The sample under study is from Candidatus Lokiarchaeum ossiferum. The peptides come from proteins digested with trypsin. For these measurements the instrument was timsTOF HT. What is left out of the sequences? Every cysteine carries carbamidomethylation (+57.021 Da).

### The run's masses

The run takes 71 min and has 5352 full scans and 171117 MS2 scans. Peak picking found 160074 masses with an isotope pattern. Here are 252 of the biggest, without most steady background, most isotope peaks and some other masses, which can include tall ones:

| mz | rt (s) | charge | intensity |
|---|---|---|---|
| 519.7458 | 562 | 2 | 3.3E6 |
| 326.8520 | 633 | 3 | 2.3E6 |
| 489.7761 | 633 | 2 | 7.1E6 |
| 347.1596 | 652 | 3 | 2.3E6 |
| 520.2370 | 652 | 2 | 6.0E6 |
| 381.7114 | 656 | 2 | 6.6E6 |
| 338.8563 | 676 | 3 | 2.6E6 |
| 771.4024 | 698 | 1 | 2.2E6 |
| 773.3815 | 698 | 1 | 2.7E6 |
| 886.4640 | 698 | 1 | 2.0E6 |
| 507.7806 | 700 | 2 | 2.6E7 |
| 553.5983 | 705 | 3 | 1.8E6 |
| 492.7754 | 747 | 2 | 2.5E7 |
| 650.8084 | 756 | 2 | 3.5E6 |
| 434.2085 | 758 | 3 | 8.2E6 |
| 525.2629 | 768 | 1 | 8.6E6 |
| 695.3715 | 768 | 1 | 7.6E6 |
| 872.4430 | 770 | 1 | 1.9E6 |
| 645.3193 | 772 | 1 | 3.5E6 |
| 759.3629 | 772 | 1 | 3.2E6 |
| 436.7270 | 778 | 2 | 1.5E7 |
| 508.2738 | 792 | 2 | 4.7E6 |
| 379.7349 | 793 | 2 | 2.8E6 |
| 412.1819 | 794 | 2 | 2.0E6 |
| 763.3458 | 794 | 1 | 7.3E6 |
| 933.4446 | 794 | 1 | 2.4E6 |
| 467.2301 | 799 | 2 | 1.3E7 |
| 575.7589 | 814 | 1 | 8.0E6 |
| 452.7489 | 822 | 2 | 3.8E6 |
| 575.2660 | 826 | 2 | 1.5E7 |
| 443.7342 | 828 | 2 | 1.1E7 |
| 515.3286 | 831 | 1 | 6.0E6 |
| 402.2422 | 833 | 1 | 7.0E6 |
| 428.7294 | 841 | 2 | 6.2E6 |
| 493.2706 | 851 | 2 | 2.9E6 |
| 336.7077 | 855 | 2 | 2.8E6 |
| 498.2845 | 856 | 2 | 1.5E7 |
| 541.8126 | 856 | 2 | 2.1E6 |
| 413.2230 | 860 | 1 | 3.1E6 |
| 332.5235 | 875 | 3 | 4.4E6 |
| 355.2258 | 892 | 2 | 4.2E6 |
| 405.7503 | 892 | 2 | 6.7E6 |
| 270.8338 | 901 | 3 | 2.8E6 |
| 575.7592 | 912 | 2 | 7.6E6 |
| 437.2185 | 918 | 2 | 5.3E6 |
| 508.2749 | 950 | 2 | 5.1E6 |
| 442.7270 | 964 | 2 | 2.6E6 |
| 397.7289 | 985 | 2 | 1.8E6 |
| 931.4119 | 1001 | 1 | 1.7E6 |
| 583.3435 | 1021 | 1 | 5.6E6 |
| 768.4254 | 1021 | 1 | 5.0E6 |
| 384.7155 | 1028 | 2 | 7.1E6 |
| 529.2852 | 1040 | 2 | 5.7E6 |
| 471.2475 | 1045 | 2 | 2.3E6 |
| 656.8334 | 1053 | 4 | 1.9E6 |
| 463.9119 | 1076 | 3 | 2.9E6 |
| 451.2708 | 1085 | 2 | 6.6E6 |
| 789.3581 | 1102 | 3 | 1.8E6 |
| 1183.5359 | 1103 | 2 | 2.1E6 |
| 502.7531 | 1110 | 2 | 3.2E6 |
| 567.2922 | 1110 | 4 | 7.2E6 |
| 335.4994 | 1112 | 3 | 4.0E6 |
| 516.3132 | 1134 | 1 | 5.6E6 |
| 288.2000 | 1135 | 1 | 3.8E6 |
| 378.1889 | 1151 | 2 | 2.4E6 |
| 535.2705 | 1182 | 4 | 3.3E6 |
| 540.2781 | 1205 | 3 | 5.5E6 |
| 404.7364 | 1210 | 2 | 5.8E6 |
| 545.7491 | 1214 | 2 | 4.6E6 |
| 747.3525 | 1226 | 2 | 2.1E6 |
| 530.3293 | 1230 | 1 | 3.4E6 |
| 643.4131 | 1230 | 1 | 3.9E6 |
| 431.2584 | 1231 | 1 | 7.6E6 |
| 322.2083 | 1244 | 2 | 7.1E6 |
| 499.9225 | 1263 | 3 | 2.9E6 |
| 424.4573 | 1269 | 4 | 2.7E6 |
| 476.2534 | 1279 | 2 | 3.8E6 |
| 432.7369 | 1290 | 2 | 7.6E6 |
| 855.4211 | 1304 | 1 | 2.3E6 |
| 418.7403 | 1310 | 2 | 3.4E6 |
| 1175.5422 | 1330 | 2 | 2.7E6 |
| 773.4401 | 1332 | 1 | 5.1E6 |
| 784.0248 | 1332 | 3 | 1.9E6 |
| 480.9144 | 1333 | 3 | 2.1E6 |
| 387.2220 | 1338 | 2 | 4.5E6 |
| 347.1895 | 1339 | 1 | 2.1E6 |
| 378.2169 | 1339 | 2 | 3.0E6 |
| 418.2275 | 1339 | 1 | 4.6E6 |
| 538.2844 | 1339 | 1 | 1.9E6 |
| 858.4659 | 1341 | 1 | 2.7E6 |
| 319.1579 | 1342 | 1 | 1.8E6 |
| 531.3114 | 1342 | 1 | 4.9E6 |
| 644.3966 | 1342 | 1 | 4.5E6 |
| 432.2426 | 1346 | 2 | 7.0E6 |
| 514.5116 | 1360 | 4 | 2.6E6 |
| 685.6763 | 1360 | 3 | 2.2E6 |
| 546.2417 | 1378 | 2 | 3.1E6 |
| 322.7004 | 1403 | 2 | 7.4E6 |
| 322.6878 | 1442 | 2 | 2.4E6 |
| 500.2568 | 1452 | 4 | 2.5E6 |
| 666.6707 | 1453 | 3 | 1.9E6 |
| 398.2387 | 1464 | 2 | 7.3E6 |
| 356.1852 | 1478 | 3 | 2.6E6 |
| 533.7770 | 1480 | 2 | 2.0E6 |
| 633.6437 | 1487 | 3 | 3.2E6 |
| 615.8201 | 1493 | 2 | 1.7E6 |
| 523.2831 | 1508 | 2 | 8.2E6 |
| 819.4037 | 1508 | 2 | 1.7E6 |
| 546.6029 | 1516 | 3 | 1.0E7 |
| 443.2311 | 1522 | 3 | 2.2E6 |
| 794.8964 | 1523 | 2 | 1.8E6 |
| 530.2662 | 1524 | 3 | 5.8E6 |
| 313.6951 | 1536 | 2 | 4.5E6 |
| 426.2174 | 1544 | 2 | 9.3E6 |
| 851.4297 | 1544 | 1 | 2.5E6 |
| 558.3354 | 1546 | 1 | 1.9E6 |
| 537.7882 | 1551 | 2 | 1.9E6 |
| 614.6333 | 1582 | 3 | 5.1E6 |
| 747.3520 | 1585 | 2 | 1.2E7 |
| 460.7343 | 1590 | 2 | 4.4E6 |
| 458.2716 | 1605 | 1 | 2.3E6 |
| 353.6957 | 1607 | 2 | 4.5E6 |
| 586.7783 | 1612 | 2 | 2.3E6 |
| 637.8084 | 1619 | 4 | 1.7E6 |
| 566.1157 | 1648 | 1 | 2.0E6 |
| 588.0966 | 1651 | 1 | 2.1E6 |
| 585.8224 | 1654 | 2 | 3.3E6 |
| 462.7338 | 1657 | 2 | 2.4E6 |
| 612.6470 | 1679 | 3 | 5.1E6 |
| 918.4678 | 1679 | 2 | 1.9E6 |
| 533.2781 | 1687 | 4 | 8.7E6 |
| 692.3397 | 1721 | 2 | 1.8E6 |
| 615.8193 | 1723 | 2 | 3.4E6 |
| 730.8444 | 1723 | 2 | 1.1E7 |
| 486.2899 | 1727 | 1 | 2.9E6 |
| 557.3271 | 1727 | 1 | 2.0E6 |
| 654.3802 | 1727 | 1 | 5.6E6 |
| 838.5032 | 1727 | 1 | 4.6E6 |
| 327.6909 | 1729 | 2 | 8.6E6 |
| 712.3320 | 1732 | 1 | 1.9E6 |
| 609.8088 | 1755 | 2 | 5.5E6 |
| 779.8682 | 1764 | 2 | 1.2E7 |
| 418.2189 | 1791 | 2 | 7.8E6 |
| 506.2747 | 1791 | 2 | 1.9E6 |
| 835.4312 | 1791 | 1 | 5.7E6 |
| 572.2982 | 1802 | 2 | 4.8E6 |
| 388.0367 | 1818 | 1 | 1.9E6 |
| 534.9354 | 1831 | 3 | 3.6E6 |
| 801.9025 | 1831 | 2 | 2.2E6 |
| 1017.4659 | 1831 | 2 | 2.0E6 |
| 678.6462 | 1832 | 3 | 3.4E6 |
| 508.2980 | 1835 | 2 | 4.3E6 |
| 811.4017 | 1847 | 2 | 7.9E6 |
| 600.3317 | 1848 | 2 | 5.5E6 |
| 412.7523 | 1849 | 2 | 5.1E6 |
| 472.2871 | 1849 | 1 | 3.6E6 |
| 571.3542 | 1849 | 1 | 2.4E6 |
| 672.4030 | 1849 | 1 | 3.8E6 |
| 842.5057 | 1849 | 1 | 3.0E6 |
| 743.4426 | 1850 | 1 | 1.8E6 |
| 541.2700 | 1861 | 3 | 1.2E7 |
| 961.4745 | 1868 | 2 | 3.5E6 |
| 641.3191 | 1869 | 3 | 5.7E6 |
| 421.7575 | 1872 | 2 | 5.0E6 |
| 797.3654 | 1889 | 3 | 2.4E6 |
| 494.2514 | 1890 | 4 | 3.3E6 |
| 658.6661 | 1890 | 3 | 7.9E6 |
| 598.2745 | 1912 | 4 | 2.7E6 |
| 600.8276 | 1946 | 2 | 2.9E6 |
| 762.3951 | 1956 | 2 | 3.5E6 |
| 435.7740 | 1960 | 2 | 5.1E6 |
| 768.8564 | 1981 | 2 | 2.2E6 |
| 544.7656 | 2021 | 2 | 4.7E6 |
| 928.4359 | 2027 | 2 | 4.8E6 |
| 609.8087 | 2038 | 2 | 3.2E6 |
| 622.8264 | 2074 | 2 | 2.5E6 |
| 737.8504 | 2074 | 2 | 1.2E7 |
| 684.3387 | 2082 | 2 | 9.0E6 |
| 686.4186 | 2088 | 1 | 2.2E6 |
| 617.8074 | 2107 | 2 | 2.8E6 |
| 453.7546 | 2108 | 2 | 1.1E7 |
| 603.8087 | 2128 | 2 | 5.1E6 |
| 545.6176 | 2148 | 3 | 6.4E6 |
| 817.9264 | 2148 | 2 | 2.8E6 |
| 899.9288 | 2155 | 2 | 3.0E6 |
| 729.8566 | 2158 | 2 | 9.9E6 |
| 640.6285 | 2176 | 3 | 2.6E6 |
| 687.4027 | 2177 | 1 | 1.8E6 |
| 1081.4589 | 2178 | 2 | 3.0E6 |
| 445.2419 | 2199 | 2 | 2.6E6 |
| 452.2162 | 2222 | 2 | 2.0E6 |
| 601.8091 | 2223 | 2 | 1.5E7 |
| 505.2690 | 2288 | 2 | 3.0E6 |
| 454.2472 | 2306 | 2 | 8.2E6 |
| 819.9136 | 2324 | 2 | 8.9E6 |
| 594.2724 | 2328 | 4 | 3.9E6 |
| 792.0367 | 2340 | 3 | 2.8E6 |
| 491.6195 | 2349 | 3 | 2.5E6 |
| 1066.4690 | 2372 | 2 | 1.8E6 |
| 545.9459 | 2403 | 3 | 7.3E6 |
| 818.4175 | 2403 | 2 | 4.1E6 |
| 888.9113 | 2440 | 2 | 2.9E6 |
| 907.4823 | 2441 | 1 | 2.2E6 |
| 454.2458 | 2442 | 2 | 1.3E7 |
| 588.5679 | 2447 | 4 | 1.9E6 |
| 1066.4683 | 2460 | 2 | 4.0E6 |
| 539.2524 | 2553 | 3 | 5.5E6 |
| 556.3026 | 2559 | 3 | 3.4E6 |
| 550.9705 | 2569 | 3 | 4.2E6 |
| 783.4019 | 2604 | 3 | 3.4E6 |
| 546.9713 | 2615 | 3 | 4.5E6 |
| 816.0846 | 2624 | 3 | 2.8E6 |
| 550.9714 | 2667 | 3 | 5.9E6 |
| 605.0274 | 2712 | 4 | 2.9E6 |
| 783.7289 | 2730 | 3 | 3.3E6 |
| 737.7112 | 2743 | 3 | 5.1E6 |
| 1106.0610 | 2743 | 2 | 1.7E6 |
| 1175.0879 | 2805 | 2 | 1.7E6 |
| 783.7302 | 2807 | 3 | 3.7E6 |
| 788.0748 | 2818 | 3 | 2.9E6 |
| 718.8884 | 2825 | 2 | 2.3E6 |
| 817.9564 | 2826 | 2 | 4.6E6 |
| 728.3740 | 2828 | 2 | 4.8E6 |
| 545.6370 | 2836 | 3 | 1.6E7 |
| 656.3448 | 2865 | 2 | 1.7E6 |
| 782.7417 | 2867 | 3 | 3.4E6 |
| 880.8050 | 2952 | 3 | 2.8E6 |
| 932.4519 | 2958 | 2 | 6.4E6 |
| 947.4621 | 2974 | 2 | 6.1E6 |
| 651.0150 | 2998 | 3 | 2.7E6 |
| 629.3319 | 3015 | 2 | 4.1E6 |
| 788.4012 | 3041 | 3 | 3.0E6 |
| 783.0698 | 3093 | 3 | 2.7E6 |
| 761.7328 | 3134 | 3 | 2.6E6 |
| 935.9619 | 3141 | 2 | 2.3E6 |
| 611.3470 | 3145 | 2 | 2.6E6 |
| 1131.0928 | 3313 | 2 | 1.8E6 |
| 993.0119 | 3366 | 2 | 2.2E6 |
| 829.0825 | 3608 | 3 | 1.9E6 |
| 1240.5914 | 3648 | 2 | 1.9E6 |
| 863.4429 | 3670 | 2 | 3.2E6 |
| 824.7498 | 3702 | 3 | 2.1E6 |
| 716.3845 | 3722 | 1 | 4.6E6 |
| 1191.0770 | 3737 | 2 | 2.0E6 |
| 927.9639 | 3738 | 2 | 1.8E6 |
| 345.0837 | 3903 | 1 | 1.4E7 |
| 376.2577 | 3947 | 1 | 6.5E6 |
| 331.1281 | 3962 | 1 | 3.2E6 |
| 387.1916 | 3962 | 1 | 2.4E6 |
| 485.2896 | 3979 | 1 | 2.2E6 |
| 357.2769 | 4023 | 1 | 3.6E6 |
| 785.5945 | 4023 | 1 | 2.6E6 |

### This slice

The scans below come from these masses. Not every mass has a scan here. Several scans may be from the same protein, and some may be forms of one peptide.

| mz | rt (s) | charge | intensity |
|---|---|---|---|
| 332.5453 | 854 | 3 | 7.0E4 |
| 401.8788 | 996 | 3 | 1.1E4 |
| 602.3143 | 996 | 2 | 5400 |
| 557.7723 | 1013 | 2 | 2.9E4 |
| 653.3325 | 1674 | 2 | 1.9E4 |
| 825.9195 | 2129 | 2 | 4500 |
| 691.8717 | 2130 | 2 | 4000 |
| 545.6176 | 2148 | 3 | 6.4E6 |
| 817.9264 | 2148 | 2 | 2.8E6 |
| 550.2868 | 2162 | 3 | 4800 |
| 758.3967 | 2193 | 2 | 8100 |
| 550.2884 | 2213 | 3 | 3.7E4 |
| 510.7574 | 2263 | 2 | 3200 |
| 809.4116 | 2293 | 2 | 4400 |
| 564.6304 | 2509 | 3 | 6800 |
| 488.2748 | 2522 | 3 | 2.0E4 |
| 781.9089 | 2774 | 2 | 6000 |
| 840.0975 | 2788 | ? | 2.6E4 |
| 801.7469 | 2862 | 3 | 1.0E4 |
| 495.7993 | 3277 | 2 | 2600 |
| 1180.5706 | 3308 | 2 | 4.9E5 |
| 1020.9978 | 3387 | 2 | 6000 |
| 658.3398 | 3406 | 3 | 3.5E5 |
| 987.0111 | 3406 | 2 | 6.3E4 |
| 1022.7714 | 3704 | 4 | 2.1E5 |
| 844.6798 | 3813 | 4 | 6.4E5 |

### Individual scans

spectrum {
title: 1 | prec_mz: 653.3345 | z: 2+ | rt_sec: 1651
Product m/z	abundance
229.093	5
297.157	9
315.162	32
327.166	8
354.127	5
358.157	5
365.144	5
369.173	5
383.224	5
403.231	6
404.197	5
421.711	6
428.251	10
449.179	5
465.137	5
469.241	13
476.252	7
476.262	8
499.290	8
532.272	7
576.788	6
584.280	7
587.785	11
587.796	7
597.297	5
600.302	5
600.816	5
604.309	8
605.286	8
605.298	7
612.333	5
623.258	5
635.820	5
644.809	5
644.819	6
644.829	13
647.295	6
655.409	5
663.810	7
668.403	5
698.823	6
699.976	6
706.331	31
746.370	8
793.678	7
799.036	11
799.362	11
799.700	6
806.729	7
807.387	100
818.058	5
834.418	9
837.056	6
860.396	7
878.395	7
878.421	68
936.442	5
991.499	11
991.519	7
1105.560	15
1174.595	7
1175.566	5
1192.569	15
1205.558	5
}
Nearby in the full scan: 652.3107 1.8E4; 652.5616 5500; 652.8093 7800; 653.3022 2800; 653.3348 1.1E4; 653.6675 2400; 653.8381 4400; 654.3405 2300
Ranking: {"ISNLATTEDVSR": 0.99}
Source protein: Zinc-ribbon domain-containing protein (NEF87_004026, A0ABY6HW44)
Fragment assignments: 807.39: y7, 878.42: y8, 315.16: b3, 706.33: y6, 1105.56: y10, 1192.57: y11, 991.50: y9, 587.79: y11-H2O++, 428.25: b4, 297.16: b3-H2O, 499.29: b5, 605.29: y5, 860.40: y8-H2O, 476.25: y4, 644.82: p-NH3++, 1175.57: y11-NH3, 404.20: y7++

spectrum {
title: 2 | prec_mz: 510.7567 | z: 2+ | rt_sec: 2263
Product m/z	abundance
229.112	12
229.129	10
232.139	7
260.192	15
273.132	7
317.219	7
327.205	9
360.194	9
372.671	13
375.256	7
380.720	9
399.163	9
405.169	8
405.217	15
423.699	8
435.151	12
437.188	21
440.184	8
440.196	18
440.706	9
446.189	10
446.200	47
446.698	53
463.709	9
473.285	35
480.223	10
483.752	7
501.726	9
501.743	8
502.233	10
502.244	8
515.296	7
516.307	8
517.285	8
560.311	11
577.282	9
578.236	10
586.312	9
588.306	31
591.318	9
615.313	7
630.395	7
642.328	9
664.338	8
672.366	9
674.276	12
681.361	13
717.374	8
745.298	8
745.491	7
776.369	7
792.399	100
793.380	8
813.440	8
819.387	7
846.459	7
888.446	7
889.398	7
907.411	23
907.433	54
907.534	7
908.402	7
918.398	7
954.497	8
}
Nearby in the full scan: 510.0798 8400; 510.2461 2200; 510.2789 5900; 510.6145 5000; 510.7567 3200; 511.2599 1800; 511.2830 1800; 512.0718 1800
Ranking: {"LDGFDLQGR": 0.95}
Source protein: Zinc-ribbon domain-containing protein (NEF87_004026, A0ABY6HW44)
Fragment assignments: 792.40: y7, 907.43: y8, 473.29: y4, 588.31: y5, 435.15: internal-DGFD, 360.19: y3, 502.24: p-NH3++, 717.37: y6-H2O, 232.14: y2

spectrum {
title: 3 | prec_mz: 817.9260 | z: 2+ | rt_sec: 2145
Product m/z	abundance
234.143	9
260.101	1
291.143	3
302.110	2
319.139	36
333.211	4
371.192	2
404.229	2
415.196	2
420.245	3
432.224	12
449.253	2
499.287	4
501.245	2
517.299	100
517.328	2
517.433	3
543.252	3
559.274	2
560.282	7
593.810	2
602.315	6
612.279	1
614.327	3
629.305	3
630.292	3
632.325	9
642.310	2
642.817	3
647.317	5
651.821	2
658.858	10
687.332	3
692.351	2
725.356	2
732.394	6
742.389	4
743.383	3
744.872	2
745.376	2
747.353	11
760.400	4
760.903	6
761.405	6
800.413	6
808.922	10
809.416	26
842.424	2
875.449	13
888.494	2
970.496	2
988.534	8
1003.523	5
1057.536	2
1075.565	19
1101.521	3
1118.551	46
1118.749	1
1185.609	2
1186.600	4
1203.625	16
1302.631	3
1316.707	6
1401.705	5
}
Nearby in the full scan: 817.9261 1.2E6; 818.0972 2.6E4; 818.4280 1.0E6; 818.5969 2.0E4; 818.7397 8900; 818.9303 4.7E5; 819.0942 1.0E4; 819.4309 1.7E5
Ranking: {"NGFIQSLKDDPSVSK": 0.99}
Source protein: Immunoglobulin G-binding protein A (spa, P38507, Staphylococcus aureus), a common contaminant
Fragment assignments: 517.30: y5, 1118.55: b10, 319.14: b3, 809.42: p-NH3++, 1075.57: y10, 1203.63: y11, 875.45: y8, 432.22: b4, 747.35: y7, 658.86: y12++, 808.92: p-H2O++, 632.33: y6, 234.14: y2, 988.53: y9, 560.28: b5, 732.39: y13++, 1316.71: y12, 602.32: y11++, 761.41: y14++ isotope, 760.90: y14++, 1003.52: b9, 647.32: b6, 1401.71: b13, 1186.60: y11-NH3, 333.21: y3, 742.39: b7-H2O, 760.40: b7, 499.29: y5-H2O, 291.14: a3, 543.25: b5-NH3, 1101.52: b10-NH3, 642.82: b12-H2O++, 420.25: y4, 629.31: b6-H2O, 630.29: b6-NH3, 1302.63: b12, 651.82: b12++, 888.49: b8, 371.19: internal-PSVS, 745.38: b14++ isotope, 1185.61: y11-H2O, 404.23: a4, 415.20: b4-NH3, 744.87: b14++, 692.35: b13-H2O++, 302.11: b3-NH3

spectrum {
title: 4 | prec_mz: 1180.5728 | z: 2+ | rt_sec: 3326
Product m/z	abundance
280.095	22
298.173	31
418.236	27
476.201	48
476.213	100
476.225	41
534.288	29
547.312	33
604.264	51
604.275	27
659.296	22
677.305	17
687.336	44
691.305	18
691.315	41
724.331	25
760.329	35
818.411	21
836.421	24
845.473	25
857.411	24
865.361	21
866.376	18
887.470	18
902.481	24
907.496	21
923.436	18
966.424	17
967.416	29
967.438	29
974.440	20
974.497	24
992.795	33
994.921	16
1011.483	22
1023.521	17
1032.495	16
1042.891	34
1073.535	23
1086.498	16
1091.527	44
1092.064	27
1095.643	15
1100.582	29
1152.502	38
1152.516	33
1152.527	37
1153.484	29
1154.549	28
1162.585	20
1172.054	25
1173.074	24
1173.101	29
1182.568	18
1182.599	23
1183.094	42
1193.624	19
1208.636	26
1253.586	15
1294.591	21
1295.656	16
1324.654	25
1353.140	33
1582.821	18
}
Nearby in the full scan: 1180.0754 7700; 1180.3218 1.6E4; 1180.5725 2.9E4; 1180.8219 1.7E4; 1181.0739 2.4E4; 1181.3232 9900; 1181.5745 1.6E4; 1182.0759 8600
Ranking: {"QSSGLYSLSSVVSVTSSSQPVTC": 0.98}
Fragment assignments: 476.21: y4, 1091.53: b11-H2O, 760.33: y7-H2O, 1152.52: y11, 298.17: internal-PVT, 604.28: y5, 1208.64: b12, 1172.05: p-NH3++, 836.42: b8, 280.10: y2, 865.36: y8, 818.41: b8-H2O, 923.44: b9, 691.31: y6, 1582.82: b16, 966.42: y9, 1295.66: b13

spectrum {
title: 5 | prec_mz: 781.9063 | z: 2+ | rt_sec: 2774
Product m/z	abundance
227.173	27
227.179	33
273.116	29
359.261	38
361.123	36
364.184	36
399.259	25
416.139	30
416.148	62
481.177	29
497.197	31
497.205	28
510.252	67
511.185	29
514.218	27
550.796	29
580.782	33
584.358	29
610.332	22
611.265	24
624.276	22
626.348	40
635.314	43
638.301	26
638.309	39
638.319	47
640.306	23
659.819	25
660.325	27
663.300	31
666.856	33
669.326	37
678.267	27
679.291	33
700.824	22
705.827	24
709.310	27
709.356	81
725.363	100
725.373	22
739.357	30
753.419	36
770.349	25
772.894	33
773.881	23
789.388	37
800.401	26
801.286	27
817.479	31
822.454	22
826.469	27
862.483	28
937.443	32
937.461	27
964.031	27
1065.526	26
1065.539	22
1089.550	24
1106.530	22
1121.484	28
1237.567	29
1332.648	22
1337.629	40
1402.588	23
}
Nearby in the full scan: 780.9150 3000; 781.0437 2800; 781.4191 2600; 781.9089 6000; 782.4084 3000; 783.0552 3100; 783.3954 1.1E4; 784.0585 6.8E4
Ranking: {"IIVDGQDIAQFTDK": 0.99}
Source protein: Vitamin B12 import ATP-binding protein BtuD (NEF87_001750, A0ABY6HPL8)
Fragment assignments: 725.36: y13++, 709.36: y6, 510.25: y4, 638.32: y5, 626.35: b6, 772.89: p-H2O++, 416.14: internal-DGQD, 1237.57: y11, 660.33: y12-H2O++ isotope, 227.17: b2, 937.46: y8, 1065.53: y9, 659.82: y12-H2O++

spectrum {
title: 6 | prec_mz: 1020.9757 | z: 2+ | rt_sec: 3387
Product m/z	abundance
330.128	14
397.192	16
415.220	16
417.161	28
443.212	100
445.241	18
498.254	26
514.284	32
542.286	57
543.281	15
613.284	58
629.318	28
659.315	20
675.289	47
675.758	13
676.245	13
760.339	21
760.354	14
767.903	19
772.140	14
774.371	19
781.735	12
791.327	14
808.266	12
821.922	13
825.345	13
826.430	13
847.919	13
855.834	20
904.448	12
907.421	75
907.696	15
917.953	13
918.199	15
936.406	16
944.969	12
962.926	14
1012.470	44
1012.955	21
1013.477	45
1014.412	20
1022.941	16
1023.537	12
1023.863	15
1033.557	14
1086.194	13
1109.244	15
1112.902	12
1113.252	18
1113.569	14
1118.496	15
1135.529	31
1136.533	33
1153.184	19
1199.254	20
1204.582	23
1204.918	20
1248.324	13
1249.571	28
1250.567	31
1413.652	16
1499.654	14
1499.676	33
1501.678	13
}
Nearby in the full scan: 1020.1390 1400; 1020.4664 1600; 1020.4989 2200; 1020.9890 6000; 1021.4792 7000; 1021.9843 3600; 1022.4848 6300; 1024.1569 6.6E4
Ranking: {"LVDDVSYNDIFFDTYSK": 0.99}
Source protein: AAA+ ATPase domain-containing protein (NEF87_004165, A0ABY6HWJ9)
Fragment assignments: 443.21: b4, 907.42: y7, 613.28: y5, 542.29: b5, 1012.47: p-NH3++, 1136.53: y9 isotope, 1499.68: y12, 1250.57: y10 isotope, 1135.53: y9, 417.16: internal-DDVS, 1249.57: y10, 629.32: b6, 498.25: y4, 774.37: b7-H2O, 415.22: a4, 1118.50: y9-NH3, 760.35: y6, 330.13: internal-VDD

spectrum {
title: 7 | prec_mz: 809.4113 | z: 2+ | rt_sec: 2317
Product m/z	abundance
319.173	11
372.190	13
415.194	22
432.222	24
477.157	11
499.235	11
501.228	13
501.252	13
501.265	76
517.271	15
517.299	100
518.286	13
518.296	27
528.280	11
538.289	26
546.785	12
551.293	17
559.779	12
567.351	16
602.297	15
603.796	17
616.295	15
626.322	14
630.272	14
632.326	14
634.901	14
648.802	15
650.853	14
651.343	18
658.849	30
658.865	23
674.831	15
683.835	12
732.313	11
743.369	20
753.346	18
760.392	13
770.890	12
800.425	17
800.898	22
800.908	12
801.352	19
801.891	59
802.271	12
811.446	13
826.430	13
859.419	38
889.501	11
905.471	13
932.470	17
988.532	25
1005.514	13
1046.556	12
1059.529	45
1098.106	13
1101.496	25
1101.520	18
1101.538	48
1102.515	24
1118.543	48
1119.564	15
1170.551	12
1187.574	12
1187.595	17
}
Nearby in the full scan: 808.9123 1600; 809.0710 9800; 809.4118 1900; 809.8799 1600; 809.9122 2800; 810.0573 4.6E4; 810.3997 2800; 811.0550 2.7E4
Ranking: {"N(-nh3)GFIQSLKDDPSVSK": 0.30, "NGFIQ(-nh3)SLKDDPSVSK": 0.10, "anything else": 0.60}
Source protein: Immunoglobulin G-binding protein A (spa, P38507, Staphylococcus aureus), a common contaminant, if the peptide is right
Fragment assignments (top candidate): 517.30: y5, 658.85: y12++, 538.29: y10++, 988.53: y9, 1102.52: b10 isotope, 415.19: b4, 800.90: p-NH3++, 743.37: b7, 1101.52: b10, 632.33: y6, 683.84: b13-H2O++

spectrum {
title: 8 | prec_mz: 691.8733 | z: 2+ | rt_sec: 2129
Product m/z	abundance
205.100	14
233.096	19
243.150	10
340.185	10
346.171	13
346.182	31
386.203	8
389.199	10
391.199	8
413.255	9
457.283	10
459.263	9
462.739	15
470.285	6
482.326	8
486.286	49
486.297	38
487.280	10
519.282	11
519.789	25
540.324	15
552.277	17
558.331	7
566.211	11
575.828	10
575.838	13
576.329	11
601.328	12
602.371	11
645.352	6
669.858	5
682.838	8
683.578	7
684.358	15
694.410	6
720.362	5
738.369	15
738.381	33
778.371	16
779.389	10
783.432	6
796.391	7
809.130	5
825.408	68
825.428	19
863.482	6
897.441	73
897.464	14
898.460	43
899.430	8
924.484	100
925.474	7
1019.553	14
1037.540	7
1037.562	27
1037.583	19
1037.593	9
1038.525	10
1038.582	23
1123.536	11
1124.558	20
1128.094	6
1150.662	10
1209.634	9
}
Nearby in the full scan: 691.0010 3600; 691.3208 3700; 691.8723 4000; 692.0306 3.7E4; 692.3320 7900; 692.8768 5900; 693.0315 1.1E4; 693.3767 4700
Ranking: {"TMIIVSHDPELK": 0.99}
Source protein: Vitamin B12 import ATP-binding protein BtuD (NEF87_001750, A0ABY6HPL8)
Fragment assignments: 924.48: y8, 897.44: b8, 825.41: y7, 486.30: y4, 738.38: y6, 346.18: b3, 1037.56: y9, 233.10: b2, 462.74: y8++, 540.32: b5-H2O, 1019.55: y9-H2O, 205.10: a2, 601.33: y5, 1123.54: b10, 576.33: y10++ isotope, 519.28: y9++, 340.19: internal-PEL, 1150.66: y10, 575.83: y10++, 457.28: internal-MIIV, 459.26: b4, 558.33: b5, 645.35: b6, 720.36: y6-H2O

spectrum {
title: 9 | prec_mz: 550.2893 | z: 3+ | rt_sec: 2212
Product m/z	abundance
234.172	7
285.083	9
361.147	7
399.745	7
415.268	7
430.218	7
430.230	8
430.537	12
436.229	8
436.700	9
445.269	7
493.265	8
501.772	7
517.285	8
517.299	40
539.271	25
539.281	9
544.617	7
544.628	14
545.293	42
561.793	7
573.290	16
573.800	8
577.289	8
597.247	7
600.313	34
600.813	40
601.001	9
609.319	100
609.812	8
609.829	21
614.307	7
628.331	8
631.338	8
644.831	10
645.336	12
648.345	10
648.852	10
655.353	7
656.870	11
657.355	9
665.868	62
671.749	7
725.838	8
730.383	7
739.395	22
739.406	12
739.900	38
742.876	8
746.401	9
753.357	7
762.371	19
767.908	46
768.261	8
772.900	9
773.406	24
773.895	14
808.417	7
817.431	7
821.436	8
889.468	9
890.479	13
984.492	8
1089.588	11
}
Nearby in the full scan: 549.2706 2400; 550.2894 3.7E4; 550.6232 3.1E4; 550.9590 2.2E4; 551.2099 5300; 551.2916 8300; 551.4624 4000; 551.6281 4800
Ranking: {"NGFIQSLKDD(me)PSVSK": 0.45, "NGFIQSLK(me)DDPSVSK": 0.30, "NGFIQSLKD(me)DPSVSK": 0.15}
Source protein: Immunoglobulin G-binding protein A (spa, P38507, Staphylococcus aureus), a common contaminant
Fragment assignments (top candidate): 609.32: y11++, 665.87: y12++, 767.91: y14++, 545.29: y10++, 517.30: y5, 600.81: y11-NH3++, 739.90: y13++ isotope, 600.31: y11-H2O++, 739.40: y13++, 1089.59: y10, 656.87: y12-H2O++, 657.36: y12-NH3++, 889.47: y8, 742.88: b14-H2O++, 493.27: b9-H2O++, 628.33: y6-H2O, 436.23: b8-NH3++, 730.38: y13-H2O++, 501.77: y9++, 544.62: p-NH3+++

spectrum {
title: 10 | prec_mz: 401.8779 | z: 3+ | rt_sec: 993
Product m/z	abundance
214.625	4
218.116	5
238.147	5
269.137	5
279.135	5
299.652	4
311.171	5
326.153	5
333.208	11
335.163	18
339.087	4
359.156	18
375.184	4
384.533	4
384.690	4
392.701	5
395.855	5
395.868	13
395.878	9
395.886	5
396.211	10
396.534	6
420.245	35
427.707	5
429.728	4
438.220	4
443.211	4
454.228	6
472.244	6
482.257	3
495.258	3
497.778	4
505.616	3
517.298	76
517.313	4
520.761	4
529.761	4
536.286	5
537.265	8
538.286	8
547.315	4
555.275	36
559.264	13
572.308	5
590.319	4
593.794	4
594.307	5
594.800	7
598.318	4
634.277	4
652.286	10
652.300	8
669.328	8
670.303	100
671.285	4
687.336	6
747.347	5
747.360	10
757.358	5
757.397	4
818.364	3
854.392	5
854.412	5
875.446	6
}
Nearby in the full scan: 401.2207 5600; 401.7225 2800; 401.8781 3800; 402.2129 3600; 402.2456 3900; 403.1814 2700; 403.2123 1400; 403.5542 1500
Relative to scan 3, the neutral mass is about 431.23 Da lighter. Shared peaks include scan 3's y3, y4, y5, y7 and y8. Shifted by that mass: scan 3's b9 to 572.31 (b5 here), b10 to 687.34 (b6 here).
Ranking: {"QSLKDDPSVSK": 0.99}
Source protein: Immunoglobulin G-binding protein A (spa, P38507, Staphylococcus aureus), a common contaminant
Fragment assignments: 670.30: b6-NH3, 517.30: y5, 555.28: b5-NH3, 420.25: y4, 335.16: b6-H2O++, 359.16: internal-KDD, 333.21: y3, 396.21: p-H2O+++ isotope, 395.88: p-H2O+++, 669.33: b6-H2O, 538.29: y10++, 875.45: y8, 687.34: b6, 854.39: b8-NH3, 392.70: b7++, 747.35: y7, 311.17: b3-H2O, 572.31: b5, 438.22: y8++

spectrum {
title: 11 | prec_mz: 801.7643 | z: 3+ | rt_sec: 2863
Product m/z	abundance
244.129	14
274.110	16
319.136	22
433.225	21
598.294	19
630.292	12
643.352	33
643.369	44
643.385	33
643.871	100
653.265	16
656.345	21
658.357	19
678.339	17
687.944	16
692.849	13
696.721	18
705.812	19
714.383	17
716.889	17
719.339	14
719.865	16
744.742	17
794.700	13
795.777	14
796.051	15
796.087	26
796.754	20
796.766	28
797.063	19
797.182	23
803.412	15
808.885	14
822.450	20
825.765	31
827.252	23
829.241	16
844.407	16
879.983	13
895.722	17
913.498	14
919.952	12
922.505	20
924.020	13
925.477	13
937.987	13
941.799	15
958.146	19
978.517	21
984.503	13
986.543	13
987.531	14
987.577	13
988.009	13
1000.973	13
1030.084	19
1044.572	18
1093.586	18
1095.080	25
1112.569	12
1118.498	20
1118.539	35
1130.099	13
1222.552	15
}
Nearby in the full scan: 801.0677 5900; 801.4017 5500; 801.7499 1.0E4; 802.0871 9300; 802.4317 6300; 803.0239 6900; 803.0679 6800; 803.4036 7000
Ranking: {"NGFIQSLKDDPSVSK(me)EILAEAK": 0.15, "NGFIQSLKDDPSVSKE(me)ILAEAK": 0.10, "NGFIQSLKDDPSVSKEILAE(me)AK": 0.10, "anything else": 0.65}
Source protein: Immunoglobulin G-binding protein A (spa, P38507, Staphylococcus aureus), a common contaminant, if the peptide is right
Fragment assignments (top candidate): 643.37: y12++, 1118.54: b10, 796.09: p-NH3+++, 319.14: b3, 822.45: y15++, 922.51: y17++, 1093.59: b20++, 744.74: y20+++, 913.50: y17-H2O++, 692.85: b13-NH3++, 986.54: y18++, 630.29: b6-NH3

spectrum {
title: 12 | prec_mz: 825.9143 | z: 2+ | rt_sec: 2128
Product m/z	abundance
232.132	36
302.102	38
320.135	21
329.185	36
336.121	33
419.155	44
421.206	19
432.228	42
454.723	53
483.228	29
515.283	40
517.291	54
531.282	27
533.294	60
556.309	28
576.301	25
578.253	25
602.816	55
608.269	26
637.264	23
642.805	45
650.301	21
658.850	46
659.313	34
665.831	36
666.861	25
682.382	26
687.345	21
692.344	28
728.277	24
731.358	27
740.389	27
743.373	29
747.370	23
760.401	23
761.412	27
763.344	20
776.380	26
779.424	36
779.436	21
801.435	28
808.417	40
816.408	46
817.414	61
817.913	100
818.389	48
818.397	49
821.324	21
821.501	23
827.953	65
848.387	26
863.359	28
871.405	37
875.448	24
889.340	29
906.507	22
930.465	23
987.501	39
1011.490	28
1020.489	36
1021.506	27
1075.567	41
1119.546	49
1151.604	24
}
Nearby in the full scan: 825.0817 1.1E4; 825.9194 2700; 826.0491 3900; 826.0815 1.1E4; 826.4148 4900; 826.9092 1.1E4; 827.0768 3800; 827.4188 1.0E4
Ranking: unassigned

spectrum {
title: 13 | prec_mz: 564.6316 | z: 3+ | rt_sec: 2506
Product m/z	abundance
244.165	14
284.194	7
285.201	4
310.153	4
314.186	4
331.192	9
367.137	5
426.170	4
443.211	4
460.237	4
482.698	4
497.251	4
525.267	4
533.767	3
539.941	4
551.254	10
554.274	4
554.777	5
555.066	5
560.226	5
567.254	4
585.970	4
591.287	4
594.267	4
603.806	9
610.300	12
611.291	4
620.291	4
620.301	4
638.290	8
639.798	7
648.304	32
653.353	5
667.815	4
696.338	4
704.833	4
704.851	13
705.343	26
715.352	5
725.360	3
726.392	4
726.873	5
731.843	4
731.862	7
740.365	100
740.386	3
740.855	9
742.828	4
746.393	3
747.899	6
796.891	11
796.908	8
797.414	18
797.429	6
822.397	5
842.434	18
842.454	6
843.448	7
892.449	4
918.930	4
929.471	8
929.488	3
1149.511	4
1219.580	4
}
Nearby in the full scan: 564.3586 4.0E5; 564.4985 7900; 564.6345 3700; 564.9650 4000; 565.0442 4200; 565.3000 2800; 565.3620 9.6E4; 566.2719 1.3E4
Ranking: {"VLALGGDHSPWVESPK": 0.99}
Source protein: TIGR04076 family protein (NEF87_003156, A0ABY6HTM7)
Fragment assignments: 740.37: y14++, 648.30: y12++, 842.43: y7, 244.17: y2, 704.85: y13++, 331.19: y3, 929.47: y8, 796.91: y15++, 639.80: y12-NH3++, 284.19: b3, 367.14: internal-GGDH, 460.24: y4, 591.29: y10++, 731.84: y14-NH3++, 611.29: y11-NH3++, 443.21: y4-NH3, 696.34: y13-NH3++, 929.49: b10-H2O, 533.77: y9++

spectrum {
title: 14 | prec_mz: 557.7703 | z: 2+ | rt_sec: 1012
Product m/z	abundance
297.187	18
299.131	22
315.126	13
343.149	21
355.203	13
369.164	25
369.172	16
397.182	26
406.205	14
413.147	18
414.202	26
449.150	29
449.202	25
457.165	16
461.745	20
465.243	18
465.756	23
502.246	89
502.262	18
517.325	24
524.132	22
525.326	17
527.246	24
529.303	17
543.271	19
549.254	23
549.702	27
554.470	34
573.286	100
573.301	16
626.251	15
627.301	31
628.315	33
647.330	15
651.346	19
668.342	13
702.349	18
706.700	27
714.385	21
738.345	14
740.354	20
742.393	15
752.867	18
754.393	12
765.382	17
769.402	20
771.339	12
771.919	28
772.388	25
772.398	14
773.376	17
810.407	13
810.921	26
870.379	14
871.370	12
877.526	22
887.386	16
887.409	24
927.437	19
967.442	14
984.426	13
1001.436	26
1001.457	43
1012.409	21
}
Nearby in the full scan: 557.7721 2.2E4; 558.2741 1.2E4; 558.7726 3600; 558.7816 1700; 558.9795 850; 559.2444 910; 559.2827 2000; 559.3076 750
Ranking: {"LNDAQAPKEE": 0.99}
Source protein: Immunoglobulin G-binding protein A (spa, P38507, Staphylococcus aureus), a common contaminant
Fragment assignments: 573.29: y5, 502.25: y4, 1001.46: y9, 414.20: b4, 772.39: y7, 887.41: y8, 549.25: p-NH3++, 870.38: y8-NH3, 984.43: y9-NH3

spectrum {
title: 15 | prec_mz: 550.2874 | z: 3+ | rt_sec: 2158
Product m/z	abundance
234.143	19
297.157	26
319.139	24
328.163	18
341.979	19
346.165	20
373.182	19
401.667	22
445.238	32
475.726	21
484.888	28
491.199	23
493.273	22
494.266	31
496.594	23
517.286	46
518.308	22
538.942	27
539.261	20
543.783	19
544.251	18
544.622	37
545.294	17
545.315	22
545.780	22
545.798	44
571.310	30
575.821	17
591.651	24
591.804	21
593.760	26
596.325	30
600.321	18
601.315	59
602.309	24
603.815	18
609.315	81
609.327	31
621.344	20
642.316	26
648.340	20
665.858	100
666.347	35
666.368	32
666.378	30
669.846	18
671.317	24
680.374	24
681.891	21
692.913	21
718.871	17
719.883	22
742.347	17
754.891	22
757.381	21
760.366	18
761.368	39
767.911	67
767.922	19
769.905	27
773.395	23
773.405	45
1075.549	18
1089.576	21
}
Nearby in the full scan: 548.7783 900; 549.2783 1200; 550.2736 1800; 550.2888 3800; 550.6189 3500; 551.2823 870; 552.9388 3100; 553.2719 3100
Ranking: no peptide assigned

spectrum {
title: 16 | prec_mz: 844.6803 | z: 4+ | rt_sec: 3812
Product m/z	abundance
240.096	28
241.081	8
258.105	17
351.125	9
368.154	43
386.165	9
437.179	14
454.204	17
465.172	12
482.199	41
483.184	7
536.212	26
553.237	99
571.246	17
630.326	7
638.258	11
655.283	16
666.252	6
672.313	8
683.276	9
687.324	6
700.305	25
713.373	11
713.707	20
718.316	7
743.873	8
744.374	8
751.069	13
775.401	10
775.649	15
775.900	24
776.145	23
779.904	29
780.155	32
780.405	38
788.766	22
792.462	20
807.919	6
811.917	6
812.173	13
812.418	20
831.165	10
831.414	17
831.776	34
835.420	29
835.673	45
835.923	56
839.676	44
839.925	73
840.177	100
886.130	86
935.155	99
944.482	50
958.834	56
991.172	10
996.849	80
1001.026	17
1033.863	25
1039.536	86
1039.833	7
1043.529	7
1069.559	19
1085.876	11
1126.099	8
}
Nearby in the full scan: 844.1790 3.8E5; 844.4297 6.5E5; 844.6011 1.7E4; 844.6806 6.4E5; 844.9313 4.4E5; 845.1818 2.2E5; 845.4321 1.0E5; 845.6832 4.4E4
Ranking: {"EQQNAFYEILHLP(ox)NLTEEQRNGFIQSLK": 0.25, "EQQNAFYEILH(ox)LPNLTEEQRNGFIQSLK": 0.10, "anything else": 0.65}
Source protein: Immunoglobulin G-binding protein A (spa, P38507, Staphylococcus aureus), a common contaminant, if the peptide is right
Fragment assignments (top candidate): 840.18: p-H2O++++, 553.24: b5-H2O, 368.15: b3-H2O, 482.20: b4-H2O, 780.41: y26++++, 240.10: b2-H2O, 700.31: b6-H2O, 792.46: y7, 812.42: y27++++, 571.25: b5, 258.11: b2, 775.40: y13++, 386.17: b3, 744.37: b12++ isotope, 241.08: b2-NH3, 743.87: b12++, 483.18: b4-NH3, 718.32: b6, 687.32: b11++

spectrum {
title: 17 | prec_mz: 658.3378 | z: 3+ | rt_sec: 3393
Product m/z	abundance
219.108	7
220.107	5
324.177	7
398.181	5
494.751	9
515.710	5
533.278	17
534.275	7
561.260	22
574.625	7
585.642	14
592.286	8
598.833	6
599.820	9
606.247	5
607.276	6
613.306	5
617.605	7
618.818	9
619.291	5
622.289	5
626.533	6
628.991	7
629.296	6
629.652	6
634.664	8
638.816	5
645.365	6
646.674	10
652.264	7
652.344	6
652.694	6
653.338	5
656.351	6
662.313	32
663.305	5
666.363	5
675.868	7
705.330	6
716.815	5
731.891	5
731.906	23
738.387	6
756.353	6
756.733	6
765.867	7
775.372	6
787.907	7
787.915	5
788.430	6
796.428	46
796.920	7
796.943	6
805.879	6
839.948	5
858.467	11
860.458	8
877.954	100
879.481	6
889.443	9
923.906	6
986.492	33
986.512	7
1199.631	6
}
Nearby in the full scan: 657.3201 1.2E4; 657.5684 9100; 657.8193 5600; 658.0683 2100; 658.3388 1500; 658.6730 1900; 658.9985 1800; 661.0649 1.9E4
Ranking: {"AFYEILHLPNLTEEQR": 0.99}
Source protein: Immunoglobulin G-binding protein A (spa, P38507, Staphylococcus aureus), a common contaminant
Fragment assignments: 877.95: y14++, 796.43: y13++, 986.49: y8, 662.31: y5, 731.91: y12++, 561.26: y4, 585.64: y14+++, 618.82: y10++, 889.44: y7, 599.82: b10++, 634.66: y15+++, 652.34: p-H2O+++, 656.35: b11++, 666.36: y11-H2O++, 787.92: y13-NH3++

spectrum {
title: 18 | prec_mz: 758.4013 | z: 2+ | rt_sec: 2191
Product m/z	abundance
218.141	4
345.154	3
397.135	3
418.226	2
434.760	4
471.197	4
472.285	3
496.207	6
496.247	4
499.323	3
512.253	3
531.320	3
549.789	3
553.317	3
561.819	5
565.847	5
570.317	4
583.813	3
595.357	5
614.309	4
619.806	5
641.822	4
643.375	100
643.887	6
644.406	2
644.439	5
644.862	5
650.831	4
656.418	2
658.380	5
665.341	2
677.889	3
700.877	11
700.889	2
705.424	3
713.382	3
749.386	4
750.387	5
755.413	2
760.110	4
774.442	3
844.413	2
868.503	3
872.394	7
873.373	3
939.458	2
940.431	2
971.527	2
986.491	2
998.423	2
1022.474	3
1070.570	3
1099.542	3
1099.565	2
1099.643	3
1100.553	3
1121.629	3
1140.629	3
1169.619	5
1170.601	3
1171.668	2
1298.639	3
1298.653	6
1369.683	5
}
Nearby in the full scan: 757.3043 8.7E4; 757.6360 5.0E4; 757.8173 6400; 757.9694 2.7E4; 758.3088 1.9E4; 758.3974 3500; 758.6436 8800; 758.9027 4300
Ranking: {"DDPSVSK(me)EILAEAK": 0.55, "DDPSVSKE(me)ILAEAK": 0.35}
Source protein: Immunoglobulin G-binding protein A (spa, P38507, Staphylococcus aureus), a common contaminant
Fragment assignments (top candidate): 643.38: y12++, 872.39: b8, 1298.65: b12, 496.21: b5-H2O, 1169.62: b11, 1369.68: b13, 749.39: p-H2O++, 549.79: b10++, 531.32: y5, 397.14: b4-H2O, 418.23: y4, 1171.67: y11-NH3, 644.41: y6, 700.89: y13++, 844.41: a8

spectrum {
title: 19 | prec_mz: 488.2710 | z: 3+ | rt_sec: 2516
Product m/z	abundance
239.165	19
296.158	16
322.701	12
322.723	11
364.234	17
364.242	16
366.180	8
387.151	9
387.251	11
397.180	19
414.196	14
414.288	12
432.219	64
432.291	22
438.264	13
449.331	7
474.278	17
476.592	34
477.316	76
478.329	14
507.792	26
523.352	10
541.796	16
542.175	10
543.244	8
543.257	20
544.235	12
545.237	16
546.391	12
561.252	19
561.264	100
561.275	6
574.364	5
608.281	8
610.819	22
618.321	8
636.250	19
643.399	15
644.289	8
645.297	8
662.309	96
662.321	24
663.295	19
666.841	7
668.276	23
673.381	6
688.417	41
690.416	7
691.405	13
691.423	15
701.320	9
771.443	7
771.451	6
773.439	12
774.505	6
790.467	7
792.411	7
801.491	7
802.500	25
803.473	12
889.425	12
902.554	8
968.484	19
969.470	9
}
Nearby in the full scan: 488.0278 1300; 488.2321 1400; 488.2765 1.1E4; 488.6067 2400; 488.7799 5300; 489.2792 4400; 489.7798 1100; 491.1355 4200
Compared with scan 17, this peptide measures about 510.20 Da lighter. Shared peaks include scan 17's y4, y5 and y7.
Ranking: {"ILHLPNLTEEQR": 0.99}
Source protein: Immunoglobulin G-binding protein A (spa, P38507, Staphylococcus aureus), a common contaminant
Fragment assignments: 561.26: y4, 662.31: y5, 477.32: b4, 432.22: y3, 688.42: b6, 507.79: b9-NH3++, 543.26: y4-H2O, 239.17: b4++, 968.48: y8-H2O, 364.23: b3, 544.24: y4-NH3, 889.43: y7, 969.47: y8-NH3, 387.15: internal-EEQ, 644.29: y5-H2O, 902.55: b8, 666.84: y11-NH3++, 801.49: b7, 574.36: b5

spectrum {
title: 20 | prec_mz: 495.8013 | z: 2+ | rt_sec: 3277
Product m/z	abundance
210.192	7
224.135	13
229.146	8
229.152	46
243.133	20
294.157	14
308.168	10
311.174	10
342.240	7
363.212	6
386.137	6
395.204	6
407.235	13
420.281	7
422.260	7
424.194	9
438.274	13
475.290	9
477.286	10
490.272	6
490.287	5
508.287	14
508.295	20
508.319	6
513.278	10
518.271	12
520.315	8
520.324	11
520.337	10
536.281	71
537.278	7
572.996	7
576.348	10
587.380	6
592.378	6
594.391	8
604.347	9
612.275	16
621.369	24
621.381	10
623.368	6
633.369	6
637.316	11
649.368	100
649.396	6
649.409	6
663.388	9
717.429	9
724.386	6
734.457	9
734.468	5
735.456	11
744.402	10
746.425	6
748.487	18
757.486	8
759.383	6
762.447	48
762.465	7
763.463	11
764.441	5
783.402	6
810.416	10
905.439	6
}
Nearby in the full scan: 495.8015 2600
Ranking: {"LEVGHILPL": 0.99}
Source protein: Alanine dehydrogenase (NEF87_000649, A0ABY6HLI1)
Fragment assignments: 649.37: b6, 536.28: b5, 762.45: b7, 229.15: y2, 621.37: a6, 243.13: b2, 508.29: a5, 294.16: internal-VGH, 518.27: b5-H2O, 308.17: internal-GHI, 734.46: a7, 342.24: y3, 592.38: y5, 649.41: y6

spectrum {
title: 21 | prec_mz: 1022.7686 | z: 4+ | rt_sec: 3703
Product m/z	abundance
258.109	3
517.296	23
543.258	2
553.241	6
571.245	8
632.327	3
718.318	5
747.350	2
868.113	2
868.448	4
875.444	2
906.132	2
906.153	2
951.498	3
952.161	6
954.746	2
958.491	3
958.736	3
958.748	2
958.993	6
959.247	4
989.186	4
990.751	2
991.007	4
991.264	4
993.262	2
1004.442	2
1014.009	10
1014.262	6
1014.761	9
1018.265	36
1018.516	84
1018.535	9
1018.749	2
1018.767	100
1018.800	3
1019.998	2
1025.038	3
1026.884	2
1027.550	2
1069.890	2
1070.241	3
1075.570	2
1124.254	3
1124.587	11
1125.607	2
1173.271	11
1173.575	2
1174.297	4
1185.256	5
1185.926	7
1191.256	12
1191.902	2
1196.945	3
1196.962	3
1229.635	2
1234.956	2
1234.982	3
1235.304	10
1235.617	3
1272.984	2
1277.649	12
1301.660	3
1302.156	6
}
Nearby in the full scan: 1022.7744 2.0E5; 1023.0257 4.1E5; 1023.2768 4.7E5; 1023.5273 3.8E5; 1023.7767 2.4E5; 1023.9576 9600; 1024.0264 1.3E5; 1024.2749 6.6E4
Against scan 3, this peptide measures about 2453.21 Da heavier. Recurring here: that scan's y5, y6, y7, y8 and y10.
Ranking: {"EQQNAFYEILHLPNLTEEQRNGFIQSLKDDPSVSK": 0.90}
Source protein: Immunoglobulin G-binding protein A (spa, P38507, Staphylococcus aureus), a common contaminant
Fragment assignments: 1018.77: p-NH3++++ isotope, 1018.52: p-NH3++++, 1018.27: p-H2O++++, 517.30: y5, 1277.65: y33+++, 1191.26: b30+++, 1173.27: y30+++, 571.25: b5, 553.24: b5-H2O, 1302.16: y23++ isotope, 958.99: y33++++ 2nd isotope, 718.32: b6, 989.19: y26+++, 959.25: y33++++ 3rd isotope, 868.45: y23+++ isotope, 951.50: y25+++, 1301.66: y23++, 958.74: y33++++ isotope, 958.49: y33++++, 632.33: y6, 1196.95: y31+++, 1124.25: y29+++, 258.11: b2, 1026.88: y27+++, 958.75: y33++++ isotope, 875.44: y8, 747.35: y7, 1234.96: y32+++, 1075.57: y10, 1069.89: y28+++, 868.11: y23+++

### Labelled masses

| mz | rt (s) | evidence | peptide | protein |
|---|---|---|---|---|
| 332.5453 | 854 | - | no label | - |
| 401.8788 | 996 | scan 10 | QSLKDDPSVSK | spa of Staphylococcus aureus, a contaminant |
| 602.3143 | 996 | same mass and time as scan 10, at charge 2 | QSLKDDPSVSK | spa of Staphylococcus aureus, a contaminant |
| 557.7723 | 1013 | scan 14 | LNDAQAPKEE | spa of Staphylococcus aureus, a contaminant |
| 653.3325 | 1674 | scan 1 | ISNLATTEDVSR | Zinc-ribbon domain-containing protein (A0ABY6HW44) |
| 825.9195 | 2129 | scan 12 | no label | - |
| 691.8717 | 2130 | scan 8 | TMIIVSHDPELK | Vitamin B12 import ATP-binding protein BtuD (A0ABY6HPL8) |
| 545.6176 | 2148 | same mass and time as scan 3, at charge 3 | NGFIQSLKDDPSVSK | spa of Staphylococcus aureus, a contaminant |
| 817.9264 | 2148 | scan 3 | NGFIQSLKDDPSVSK | spa of Staphylococcus aureus, a contaminant |
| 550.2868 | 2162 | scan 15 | no label | - |
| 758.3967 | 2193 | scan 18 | DDPSVSK(me)EILAEAK (site uncertain) | spa of Staphylococcus aureus, a contaminant |
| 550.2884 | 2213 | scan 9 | NGFIQSLKDD(me)PSVSK (site uncertain) | spa of Staphylococcus aureus, a contaminant |
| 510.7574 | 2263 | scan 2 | LDGFDLQGR | Zinc-ribbon domain-containing protein (A0ABY6HW44) |
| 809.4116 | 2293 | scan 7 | N(-nh3)GFIQSLKDDPSVSK (only a guess) | spa of Staphylococcus aureus, a contaminant, if the peptide is right |
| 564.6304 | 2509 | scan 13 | VLALGGDHSPWVESPK | TIGR04076 family protein (A0ABY6HTM7) |
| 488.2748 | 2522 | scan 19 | ILHLPNLTEEQR | spa of Staphylococcus aureus, a contaminant |
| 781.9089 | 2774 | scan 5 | IIVDGQDIAQFTDK | Vitamin B12 import ATP-binding protein BtuD (A0ABY6HPL8) |
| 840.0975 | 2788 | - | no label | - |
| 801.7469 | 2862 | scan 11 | NGFIQSLKDDPSVSK(me)EILAEAK (only a guess) | spa of Staphylococcus aureus, a contaminant, if the peptide is right |
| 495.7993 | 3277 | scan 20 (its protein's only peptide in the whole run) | LEVGHILPL | Alanine dehydrogenase (A0ABY6HLI1) (rests on one peptide) |
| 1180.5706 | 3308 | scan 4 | QSSGLYSLSSVVSVTSSSQPVTC | - |
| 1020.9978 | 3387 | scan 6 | LVDDVSYNDIFFDTYSK | AAA+ ATPase domain-containing protein (A0ABY6HWJ9) |
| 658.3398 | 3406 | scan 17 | AFYEILHLPNLTEEQR | spa of Staphylococcus aureus, a contaminant |
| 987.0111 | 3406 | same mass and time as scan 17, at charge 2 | AFYEILHLPNLTEEQR | spa of Staphylococcus aureus, a contaminant |
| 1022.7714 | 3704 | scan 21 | EQQNAFYEILHLPNLTEEQRNGFIQSLKDDPSVSK | spa of Staphylococcus aureus, a contaminant |
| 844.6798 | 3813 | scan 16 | EQQNAFYEILHLP(ox)NLTEEQRNGFIQSLK (only a guess) | spa of Staphylococcus aureus, a contaminant, if the peptide is right |

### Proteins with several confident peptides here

- Scans 1 and 2: 2 peptides of Zinc-ribbon domain-containing protein (NEF87_004026, A0ABY6HW44). These scans cover residues 139-147 and 202-213 of its 381 residues.
- Scans 3, 9, 10, 14, 17, 18, 19 and 21: 7 peptides of Immunoglobulin G-binding protein A (spa, P38507, Staphylococcus aureus), a common contaminant. These scans cover residues 277-318 and 320-329 of its 508 residues. Scans 7, 11 and 16 may belong here too.
- Scans 5 and 8: 2 peptides of Vitamin B12 import ATP-binding protein BtuD (NEF87_001750, A0ABY6HPL8). These scans cover residues 68-81 and 201-212 of its 288 residues.